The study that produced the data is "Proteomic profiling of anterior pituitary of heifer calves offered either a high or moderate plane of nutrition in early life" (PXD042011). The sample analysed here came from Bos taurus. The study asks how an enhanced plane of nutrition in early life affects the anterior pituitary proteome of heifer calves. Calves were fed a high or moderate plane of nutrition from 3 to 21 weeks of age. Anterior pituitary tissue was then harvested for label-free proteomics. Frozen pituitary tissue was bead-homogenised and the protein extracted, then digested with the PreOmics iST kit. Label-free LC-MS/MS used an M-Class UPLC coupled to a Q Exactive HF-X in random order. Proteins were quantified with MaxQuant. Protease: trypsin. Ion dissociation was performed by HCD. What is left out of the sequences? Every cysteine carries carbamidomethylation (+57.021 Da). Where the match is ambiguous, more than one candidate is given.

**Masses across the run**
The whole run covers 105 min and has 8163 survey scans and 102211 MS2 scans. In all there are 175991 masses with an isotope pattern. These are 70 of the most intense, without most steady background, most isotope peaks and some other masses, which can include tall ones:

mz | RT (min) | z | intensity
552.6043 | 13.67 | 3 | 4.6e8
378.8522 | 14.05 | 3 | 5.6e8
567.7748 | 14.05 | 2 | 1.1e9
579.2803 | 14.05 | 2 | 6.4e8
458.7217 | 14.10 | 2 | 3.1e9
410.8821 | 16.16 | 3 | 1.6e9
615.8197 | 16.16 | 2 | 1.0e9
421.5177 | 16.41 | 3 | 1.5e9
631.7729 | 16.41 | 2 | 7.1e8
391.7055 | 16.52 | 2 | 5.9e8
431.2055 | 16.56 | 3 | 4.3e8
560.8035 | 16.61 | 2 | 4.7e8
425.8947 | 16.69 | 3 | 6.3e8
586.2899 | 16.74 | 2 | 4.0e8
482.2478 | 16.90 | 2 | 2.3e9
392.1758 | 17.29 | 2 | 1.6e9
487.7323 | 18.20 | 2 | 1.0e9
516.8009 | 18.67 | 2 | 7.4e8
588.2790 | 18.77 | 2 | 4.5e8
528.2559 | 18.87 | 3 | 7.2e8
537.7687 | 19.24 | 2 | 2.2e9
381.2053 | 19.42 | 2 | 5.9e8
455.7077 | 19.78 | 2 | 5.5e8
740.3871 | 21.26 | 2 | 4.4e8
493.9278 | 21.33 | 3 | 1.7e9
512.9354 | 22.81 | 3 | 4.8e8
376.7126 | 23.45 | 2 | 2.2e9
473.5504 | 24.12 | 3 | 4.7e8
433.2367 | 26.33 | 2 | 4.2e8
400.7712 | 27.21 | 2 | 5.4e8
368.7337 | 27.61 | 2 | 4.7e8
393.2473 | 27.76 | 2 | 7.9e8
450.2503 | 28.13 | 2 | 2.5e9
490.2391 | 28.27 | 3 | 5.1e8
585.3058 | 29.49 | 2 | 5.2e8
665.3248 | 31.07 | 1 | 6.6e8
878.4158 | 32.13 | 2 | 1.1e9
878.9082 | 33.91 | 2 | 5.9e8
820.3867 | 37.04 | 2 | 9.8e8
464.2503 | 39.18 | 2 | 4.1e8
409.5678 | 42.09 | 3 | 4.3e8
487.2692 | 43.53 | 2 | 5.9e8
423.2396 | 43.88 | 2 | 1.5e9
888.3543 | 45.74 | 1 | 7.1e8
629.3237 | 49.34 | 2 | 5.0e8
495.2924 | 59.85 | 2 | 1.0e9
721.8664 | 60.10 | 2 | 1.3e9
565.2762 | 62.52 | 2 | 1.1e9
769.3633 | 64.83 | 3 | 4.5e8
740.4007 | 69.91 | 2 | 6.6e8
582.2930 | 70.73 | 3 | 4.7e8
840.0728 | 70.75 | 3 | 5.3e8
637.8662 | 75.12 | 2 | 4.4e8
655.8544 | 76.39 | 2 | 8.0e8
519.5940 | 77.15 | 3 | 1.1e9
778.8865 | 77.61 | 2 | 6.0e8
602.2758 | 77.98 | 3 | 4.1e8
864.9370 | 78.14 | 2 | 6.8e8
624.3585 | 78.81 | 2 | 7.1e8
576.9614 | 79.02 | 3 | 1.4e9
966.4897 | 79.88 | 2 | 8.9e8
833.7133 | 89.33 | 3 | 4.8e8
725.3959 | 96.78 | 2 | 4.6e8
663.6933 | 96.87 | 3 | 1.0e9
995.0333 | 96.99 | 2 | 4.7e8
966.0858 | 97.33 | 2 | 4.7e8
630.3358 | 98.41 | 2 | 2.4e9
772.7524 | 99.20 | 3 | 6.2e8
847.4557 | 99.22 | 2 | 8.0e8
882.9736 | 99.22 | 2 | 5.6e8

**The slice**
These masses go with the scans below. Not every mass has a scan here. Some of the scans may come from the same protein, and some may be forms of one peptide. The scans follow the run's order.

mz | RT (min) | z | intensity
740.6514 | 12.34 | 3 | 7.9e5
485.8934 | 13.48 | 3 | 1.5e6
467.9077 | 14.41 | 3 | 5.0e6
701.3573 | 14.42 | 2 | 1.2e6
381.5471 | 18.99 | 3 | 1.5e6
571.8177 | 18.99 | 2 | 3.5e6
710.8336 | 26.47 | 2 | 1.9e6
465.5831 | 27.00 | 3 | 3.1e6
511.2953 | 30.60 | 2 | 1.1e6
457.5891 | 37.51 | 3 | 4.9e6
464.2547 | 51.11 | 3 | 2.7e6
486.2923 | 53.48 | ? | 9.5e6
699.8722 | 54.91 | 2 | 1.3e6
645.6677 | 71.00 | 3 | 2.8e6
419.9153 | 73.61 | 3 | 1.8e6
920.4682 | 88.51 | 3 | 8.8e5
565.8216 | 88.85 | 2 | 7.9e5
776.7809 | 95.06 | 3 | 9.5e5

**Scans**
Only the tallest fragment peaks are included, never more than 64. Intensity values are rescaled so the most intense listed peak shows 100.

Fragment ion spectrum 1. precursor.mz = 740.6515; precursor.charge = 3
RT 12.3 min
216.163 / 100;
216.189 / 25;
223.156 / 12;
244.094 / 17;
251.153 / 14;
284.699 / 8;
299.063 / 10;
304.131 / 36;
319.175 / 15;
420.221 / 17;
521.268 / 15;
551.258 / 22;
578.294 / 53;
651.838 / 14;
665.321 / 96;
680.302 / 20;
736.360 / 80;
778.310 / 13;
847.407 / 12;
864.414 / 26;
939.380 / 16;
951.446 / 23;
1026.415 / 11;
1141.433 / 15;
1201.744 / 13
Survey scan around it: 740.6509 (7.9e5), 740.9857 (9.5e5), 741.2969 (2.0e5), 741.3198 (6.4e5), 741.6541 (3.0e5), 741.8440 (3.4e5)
Peak assignments:
223.156	a_2
244.094	internal-DQ
251.153	b_2
319.175	y_3
420.221	y_4
521.268	y_5
551.258	b_5
578.294	y_6
665.321	y_7
680.302	b_6
736.360	y_8
778.310	b_15^2+
847.407	y_9-NH3
864.414	y_9
939.380	b_9
951.446	y_10
1026.415	b_10
1141.433	b_11
Top hit: HLNGEEDGSSDQSQASGTTSGR - almost certain, 99%
Protein: MAGE family member D2 (MAGED2, Q17QL4)

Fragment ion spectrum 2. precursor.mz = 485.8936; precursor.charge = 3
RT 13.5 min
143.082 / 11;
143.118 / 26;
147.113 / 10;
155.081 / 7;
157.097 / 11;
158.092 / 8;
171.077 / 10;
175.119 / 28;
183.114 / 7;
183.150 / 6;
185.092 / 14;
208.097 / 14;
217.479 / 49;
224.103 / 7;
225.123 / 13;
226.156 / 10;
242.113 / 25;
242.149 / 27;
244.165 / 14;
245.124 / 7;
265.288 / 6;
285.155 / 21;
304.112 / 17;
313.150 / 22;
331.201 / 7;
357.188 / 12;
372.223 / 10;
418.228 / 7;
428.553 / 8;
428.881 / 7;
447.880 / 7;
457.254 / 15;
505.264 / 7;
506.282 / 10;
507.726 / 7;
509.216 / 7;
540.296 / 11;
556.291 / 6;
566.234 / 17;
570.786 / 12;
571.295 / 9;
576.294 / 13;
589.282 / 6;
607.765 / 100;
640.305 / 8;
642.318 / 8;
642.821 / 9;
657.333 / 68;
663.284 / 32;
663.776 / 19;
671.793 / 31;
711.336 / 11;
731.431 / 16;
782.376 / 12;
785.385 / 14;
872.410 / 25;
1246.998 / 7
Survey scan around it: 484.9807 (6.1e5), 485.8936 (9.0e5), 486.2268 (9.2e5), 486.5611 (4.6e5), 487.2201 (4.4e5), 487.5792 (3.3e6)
Peak assignments:
158.092	y_1-NH3
175.119	y_1
225.123	b_2-NH3
242.149	b_2
245.124	y_2-NH3
357.188	internal-AER
507.726	y_8^2+
509.216	y_4
566.234	y_5
607.765	y_10^2+
663.284	y_11-NH3^2+
671.793	y_11^2+
Top hit: LQAEREYGSCSR - almost certain, 99%
Protein: Plectin (PLEC, E1BF59)

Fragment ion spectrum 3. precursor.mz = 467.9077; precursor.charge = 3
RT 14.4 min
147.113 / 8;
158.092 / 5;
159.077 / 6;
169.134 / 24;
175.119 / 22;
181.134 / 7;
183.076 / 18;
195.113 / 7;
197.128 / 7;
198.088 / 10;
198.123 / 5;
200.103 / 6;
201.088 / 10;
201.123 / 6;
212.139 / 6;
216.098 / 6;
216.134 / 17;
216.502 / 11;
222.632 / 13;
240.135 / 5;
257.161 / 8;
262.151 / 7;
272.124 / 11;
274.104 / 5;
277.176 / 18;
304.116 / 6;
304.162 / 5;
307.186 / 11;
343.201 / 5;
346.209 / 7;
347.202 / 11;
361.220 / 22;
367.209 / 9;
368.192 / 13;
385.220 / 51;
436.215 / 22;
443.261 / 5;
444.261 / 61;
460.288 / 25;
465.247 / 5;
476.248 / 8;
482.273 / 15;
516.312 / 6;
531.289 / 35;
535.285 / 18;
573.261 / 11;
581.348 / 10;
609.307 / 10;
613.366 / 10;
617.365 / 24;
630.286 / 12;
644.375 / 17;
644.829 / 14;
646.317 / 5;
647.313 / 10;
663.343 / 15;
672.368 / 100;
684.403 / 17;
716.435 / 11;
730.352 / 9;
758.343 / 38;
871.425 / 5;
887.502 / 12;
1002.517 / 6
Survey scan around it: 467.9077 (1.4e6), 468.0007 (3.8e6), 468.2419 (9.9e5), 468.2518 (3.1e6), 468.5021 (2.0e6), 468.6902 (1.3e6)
Peak assignments:
158.092	y_1-NH3
175.119	y_1
222.632	y_4^2+
347.202	y_3
436.215	b_8^2+
444.261	y_4
531.289	y_5
573.261	b_5
630.286	b_6
644.375	y_6
730.352	a_7
758.343	b_7
871.425	b_8
Top hit: ARTDEGQLSPATR - almost certain, 99%
Protein: Plectin (PLEC, E1BF59)

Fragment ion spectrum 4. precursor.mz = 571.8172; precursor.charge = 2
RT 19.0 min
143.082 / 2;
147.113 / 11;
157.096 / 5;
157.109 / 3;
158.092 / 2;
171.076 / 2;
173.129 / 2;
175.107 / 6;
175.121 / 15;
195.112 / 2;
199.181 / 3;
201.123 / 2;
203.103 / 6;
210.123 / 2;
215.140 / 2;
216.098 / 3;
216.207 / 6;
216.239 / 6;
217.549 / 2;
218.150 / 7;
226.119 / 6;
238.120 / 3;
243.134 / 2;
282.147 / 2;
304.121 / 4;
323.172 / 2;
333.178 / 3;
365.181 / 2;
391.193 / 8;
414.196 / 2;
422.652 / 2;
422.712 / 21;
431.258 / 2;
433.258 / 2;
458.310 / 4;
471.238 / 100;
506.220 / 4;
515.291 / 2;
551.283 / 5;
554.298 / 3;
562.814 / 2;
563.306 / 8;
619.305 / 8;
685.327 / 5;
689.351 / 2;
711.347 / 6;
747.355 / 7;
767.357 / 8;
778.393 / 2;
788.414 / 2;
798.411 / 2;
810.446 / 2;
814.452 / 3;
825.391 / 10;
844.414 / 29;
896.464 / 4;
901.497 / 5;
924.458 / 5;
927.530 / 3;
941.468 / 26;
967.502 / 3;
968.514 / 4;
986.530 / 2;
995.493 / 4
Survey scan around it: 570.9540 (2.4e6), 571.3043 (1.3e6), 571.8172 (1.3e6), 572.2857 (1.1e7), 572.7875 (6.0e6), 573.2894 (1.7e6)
Peak assignments:
157.109	y_1-H2O
158.092	y_1-NH3
175.121	y_1
391.193	b_7-NH3^2+
458.310	y_4
562.814	precursor-H2O^2+
563.306	precursor-NH3^2+
685.327	b_6
798.411	b_7
968.514	b_9
986.530	y_9
Top hit: RQAEAELGLR - highly likely, 90%
Protein: Plectin (PLEC, E1BF59)
Probable second peptide in the scan: RYIYDNVAK, 2+, precursor 571.30. Ions: y_1 147.113, y_2 218.150, b_3 433.258, b_5 711.347, b_6 825.391, b_7 924.458, b_8 995.493

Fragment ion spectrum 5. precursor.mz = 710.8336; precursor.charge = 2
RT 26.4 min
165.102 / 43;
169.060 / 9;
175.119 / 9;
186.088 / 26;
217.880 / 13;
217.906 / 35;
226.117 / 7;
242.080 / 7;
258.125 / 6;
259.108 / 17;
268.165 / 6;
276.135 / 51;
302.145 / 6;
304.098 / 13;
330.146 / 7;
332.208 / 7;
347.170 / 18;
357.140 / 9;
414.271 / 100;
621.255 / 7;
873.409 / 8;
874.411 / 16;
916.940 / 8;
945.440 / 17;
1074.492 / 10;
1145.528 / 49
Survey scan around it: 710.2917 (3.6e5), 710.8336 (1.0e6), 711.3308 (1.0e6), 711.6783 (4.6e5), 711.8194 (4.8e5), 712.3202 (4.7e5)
Peak assignments:
258.125	b_2-H2O
259.108	b_2-NH3
268.165	internal-PGL
276.135	b_2
330.146	b_3-NH3
347.170	b_3
414.271	y_4
874.411	y_8
945.440	y_9
1074.492	y_10
1145.528	y_11
Top hit: FQAEASEEDPGLK - highly likely, 90%
Protein: MAGE family member D2 (MAGED2, Q17QL4)

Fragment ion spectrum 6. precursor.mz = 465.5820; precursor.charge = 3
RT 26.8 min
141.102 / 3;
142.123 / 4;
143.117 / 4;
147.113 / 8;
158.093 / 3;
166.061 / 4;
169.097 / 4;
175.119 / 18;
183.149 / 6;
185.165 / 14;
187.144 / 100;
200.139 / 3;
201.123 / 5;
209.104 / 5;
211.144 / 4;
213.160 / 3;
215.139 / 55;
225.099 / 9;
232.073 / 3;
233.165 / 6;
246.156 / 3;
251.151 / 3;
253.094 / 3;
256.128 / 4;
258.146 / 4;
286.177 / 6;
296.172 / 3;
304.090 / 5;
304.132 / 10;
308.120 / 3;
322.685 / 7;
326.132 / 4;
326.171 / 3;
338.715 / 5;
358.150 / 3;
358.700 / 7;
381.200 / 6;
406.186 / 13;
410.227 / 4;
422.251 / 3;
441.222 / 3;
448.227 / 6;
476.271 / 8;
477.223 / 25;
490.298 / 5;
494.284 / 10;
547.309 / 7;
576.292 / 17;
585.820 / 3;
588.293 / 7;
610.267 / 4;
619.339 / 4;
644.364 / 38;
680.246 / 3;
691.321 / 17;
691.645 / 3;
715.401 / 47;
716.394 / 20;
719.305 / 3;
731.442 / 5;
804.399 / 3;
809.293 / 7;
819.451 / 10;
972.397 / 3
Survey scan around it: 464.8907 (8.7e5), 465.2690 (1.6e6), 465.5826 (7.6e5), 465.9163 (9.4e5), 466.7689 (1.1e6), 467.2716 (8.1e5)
Peak assignments:
158.093	y_1-NH3
175.119	y_1
225.099	b_2
246.156	y_2
296.172	b_5^2+
326.171	internal-PLD
381.200	b_3
406.186	y_3
410.227	b_7^2+
476.271	b_4-H2O
477.223	y_4
494.284	b_4
576.292	y_5
585.820	y_10^2+
691.321	y_6
804.399	y_7
819.451	b_7
Top hit: SHRLPLDVACAR - almost certain, 99%
Protein: Plectin (PLEC, E1BF59)
Probable second peptide in the scan: TLAPASLEK, 2+, precursor 465.27. Ions: y_1 147.113, b_2 215.139, b_3 286.177, y_5 547.309, y_6 644.364, y_7 715.401

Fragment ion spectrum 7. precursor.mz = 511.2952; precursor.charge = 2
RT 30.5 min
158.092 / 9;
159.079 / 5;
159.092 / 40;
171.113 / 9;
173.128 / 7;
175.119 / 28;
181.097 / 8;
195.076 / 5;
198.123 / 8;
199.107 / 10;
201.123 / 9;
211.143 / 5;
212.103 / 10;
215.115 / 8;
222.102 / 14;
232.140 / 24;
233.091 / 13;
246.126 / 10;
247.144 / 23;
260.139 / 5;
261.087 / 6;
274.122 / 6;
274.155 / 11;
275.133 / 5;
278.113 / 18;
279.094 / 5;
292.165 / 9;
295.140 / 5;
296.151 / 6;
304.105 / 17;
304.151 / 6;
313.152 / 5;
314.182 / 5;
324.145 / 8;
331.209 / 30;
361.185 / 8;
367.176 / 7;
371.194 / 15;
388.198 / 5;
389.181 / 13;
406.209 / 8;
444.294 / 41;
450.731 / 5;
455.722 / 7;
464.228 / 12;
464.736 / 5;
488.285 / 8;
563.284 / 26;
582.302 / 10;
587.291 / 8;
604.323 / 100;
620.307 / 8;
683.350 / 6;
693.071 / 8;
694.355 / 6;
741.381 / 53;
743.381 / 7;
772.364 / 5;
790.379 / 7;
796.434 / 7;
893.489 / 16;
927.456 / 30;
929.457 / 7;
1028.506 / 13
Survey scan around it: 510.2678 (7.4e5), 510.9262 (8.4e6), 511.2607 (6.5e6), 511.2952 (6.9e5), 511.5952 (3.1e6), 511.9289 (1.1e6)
Peak assignments:
158.092	y_1-NH3
175.119	y_1
582.302	y_4
683.350	y_5
796.434	y_6
893.489	y_7
Top hit: KPLTPYFR - highly likely, 85%
Protein: Nucleolar transcription factor 1 (UBTF, F1MCZ7)
Probable second peptide in the scan: KYNPTWHCIVGR, 3+, precursor 510.93. Ions: y_2 232.140, b_2 292.165, y_3 331.209, b_3 406.209, y_4 444.294, y_5 604.323, y_6 741.381, y_7 927.456, y_8 1028.506

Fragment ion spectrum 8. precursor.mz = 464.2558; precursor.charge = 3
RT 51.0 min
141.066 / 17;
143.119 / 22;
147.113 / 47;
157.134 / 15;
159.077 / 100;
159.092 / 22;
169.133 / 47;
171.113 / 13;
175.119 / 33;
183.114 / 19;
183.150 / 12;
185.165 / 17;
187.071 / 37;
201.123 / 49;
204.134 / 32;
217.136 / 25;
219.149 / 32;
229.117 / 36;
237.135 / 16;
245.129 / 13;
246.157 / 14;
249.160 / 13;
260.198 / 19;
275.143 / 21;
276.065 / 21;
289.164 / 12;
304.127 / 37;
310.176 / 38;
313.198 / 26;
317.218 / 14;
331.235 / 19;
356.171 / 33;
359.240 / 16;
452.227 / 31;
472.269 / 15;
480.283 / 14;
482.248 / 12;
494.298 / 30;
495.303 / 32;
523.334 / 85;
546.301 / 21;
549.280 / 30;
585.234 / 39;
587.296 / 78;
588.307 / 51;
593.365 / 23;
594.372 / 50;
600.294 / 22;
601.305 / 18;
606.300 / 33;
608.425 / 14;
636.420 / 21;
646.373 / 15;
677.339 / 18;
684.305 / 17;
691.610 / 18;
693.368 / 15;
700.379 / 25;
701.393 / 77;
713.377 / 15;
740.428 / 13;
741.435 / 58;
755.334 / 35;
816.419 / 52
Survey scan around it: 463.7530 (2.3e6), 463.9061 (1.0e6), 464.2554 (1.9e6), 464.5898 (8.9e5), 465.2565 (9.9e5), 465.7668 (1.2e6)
Peak assignments:
147.113	y_1
310.176	y_2
313.198	b_3
482.248	y_8-H2O^2+
523.334	b_5
585.234	y_4
608.425	a_6
636.420	b_6
684.305	y_5
755.334	y_6
Top hit: GRVPLLAVCDYK - almost certain, 99%
Protein: Plectin (PLEC, E1BF59)
Probable second peptide in the scan: AFHPFIAGPYNR, 3+, precursor 463.91. Ions: y_1 175.119, y_2 289.164, b_3 356.171, y_3 452.227, y_4 549.280, b_5 600.294, y_5 606.300, y_6 677.339, b_6 713.377

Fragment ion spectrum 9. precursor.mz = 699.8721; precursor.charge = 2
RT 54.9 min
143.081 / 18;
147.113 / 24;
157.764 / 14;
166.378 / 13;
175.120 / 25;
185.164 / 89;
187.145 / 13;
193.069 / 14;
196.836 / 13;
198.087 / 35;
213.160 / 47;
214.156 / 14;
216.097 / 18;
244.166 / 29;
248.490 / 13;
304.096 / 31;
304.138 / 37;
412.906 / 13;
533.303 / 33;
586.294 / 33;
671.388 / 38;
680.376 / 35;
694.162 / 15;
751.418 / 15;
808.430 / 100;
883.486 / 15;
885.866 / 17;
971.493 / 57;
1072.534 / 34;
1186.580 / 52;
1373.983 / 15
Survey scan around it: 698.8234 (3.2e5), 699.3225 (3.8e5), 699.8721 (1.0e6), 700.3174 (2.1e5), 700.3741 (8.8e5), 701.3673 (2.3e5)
Peak assignments:
175.120	y_1
185.164	a_2
198.087	internal-NT-H2O
213.160	b_2
216.097	internal-NT
533.303	y_5
680.376	y_6
751.418	y_7
808.430	y_8
971.493	y_9
1072.534	y_10
1186.580	y_11
Top hit: IVNTYGAFGSITR - almost certain, 99%
Protein: Lipase maturation factor 1 (LMF1, Q0P5C0)

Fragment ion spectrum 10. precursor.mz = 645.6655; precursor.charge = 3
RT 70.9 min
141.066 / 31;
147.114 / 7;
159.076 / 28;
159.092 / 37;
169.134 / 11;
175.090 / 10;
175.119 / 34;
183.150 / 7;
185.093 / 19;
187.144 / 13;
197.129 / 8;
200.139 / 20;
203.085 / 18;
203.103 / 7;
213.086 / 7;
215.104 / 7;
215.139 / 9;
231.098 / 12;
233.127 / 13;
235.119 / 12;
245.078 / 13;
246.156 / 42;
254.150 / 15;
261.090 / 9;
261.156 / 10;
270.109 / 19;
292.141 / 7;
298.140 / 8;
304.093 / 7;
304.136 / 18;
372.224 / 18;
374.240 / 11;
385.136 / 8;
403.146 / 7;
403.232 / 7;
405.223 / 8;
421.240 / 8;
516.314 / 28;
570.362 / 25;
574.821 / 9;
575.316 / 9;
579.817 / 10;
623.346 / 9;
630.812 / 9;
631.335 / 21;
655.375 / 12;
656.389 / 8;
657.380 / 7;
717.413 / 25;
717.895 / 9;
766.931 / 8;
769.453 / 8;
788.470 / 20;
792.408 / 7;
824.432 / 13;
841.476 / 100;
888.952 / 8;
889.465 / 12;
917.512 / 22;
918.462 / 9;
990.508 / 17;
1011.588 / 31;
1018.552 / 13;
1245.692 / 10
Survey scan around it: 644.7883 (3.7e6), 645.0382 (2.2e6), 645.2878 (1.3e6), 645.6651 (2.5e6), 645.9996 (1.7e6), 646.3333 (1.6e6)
Peak assignments:
141.066	b_2-H2O
159.076	b_2
175.119	y_1
270.109	b_3-H2O
292.141	internal-PHG
385.136	b_4-H2O
403.146	b_4
403.232	y_3
405.223	internal-PHGI
421.240	y_7^2+
516.314	y_4
574.821	y_10^2+
623.346	y_11^2+
631.335	y_5
766.931	y_14^2+
824.432	y_15^2+
841.476	y_7
888.952	y_16^2+
1011.588	y_9
1245.692	y_11
Top hit: GTEDVTSPHGIPLDLLDR - almost certain, 99%
Protein: RuvB-like helicase (RUVBL1, A0AAA9S0V6)

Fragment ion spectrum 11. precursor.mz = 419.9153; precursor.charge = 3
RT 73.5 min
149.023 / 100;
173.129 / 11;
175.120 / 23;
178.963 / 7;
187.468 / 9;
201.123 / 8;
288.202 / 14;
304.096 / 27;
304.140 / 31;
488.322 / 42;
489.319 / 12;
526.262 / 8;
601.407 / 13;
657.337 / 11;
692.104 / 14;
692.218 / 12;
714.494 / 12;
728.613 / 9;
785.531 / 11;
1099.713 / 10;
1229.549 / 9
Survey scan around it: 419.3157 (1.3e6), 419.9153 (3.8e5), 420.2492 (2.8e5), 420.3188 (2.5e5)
Peak assignments:
175.120	y_1
288.202	y_2
488.322	y_4
601.407	y_5
657.337	b_6
714.494	y_6
785.531	y_7
Top hit: TSFHALISILR - almost certain, 99%
Protein: Mitochondrial 2-oxoglutarate/malate carrier protein (SLC25A11, P22292)

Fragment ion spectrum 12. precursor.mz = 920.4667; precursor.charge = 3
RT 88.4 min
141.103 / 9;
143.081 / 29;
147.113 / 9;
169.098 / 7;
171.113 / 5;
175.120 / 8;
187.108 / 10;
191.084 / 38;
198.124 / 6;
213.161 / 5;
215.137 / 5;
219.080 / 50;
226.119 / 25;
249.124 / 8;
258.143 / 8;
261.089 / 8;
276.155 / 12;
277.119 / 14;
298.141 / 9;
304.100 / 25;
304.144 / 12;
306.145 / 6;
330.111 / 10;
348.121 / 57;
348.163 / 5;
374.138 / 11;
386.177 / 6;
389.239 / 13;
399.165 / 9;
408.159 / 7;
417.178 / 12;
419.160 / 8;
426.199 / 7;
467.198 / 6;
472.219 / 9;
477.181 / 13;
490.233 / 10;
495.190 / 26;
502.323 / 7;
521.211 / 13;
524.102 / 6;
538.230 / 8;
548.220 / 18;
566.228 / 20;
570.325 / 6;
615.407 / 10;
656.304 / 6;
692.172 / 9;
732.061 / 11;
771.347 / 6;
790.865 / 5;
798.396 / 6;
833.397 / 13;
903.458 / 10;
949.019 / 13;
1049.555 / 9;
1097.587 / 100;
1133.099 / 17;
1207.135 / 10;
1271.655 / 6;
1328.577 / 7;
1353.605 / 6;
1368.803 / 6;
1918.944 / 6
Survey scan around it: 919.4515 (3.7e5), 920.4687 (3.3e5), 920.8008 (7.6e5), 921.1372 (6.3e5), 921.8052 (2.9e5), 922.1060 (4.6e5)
Peak assignments:
141.103	internal-AP-CO
147.113	y_1
169.098	internal-AP
191.084	a_2
213.161	internal-VL
219.080	b_2
249.124	internal-EF-CO
258.143	y_2-H2O
261.089	internal-ME
276.155	y_2
277.119	internal-EF
298.141	internal-PAE
330.111	b_3-H2O
348.121	b_3
389.239	y_3
408.159	internal-MEF
426.199	internal-PAEGA
467.198	a_4
477.181	b_4-H2O
495.190	b_4
502.323	y_4
538.230	a_5
548.220	b_5-H2O
566.228	b_5
615.407	y_5
949.019	y_18^2+
1097.587	y_21^2+
1133.099	y_22^2+
Top hit: SMEFAPAEGAGTQDASRPLEVLLLEK - highly likely, 90%
Protein: Homeobox protein cut-like (CUX1, F1N693)

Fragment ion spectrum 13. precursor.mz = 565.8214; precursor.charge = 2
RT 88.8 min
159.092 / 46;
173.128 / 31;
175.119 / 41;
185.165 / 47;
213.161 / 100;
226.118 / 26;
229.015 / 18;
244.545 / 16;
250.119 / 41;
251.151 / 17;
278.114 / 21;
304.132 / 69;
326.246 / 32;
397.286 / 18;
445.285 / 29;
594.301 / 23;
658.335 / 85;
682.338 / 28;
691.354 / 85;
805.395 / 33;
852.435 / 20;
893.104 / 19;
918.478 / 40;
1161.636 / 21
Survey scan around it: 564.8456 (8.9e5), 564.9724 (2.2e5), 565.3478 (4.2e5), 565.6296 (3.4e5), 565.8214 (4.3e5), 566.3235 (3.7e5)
Peak assignments:
159.092	immonium W
175.119	y_1
185.165	a_2
213.161	b_2
326.246	b_3
658.335	y_5
805.395	y_6
918.478	y_7
Top hit: VLLFPWAER - almost certain, 99%
Protein: Threonine aldolase 1 (THA1, F1MVX8)

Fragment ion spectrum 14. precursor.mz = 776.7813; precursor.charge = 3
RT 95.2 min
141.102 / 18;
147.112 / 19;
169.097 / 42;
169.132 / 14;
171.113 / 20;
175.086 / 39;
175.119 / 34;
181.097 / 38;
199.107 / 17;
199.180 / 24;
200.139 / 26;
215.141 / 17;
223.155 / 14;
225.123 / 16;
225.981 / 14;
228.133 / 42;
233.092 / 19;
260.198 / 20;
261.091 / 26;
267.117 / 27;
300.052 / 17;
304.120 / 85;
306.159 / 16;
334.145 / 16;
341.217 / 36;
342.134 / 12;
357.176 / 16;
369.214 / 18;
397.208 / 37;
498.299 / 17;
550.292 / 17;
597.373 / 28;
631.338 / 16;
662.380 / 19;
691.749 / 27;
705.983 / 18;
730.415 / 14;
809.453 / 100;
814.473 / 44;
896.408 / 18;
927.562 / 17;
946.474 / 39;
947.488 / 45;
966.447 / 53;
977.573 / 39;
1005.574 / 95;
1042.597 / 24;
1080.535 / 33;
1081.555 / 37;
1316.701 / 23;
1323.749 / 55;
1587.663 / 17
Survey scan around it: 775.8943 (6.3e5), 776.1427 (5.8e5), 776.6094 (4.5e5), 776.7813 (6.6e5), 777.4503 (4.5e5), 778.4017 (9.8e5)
Peak assignments:
147.112	y_1
260.198	y_2
397.208	internal-PALD
498.299	b_4
597.373	b_5
662.380	y_12^2+
809.453	b_7
814.473	y_7
927.562	y_8
977.573	a_9
1005.574	b_9
1042.597	y_9
1323.749	y_12
Top hit: RLIDVPDPVPALDLGQQLQLK - highly likely, 90%
Protein: Homeobox protein cut-like (CUX1, F1N693)

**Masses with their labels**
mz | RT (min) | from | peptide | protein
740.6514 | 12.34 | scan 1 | HLNGEEDGSSDQSQASGTTSGR | MAGED2
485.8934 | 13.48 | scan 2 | LQAEREYGSCSR | PLEC
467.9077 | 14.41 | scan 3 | ARTDEGQLSPATR | PLEC
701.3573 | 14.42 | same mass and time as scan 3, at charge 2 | ARTDEGQLSPATR | PLEC
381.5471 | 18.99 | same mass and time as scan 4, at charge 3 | RQAEAELGLR | PLEC
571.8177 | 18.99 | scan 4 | RQAEAELGLR | PLEC
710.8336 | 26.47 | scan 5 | FQAEASEEDPGLK | MAGED2
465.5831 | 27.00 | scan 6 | SHRLPLDVACAR | PLEC
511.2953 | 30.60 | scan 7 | KPLTPYFR | UBTF
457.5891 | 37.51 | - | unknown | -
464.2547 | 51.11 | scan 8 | GRVPLLAVCDYK | PLEC
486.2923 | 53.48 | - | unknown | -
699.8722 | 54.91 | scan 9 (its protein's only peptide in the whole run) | IVNTYGAFGSITR | LMF1 (rests on one peptide)
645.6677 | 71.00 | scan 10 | GTEDVTSPHGIPLDLLDR | RUVBL1
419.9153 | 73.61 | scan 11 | TSFHALISILR | SLC25A11
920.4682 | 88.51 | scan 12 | SMEFAPAEGAGTQDASRPLEVLLLEK | CUX1
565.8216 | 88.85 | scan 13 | VLLFPWAER | THA1
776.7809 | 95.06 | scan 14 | RLIDVPDPVPALDLGQQLQLK | CUX1

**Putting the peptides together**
- Scans 1 and 5: 2 peptides of MAGE family member D2 (MAGED2, Q17QL4). These scans cover residues 14-26 and 176-197 of its 588 residues.
- Scans 2, 3, 4, 6 and 8: 5 peptides of Plectin (PLEC, E1BF59). These scans cover residues 701-713, 931-942, 1078-1089, 1637-1646 and 3273-3284 of its 4671 residues.
- Scans 12 and 14: 2 peptides of Homeobox protein cut-like (CUX1, F1N693). These scans cover residues 95-115 and 374-399 of its 1534 residues.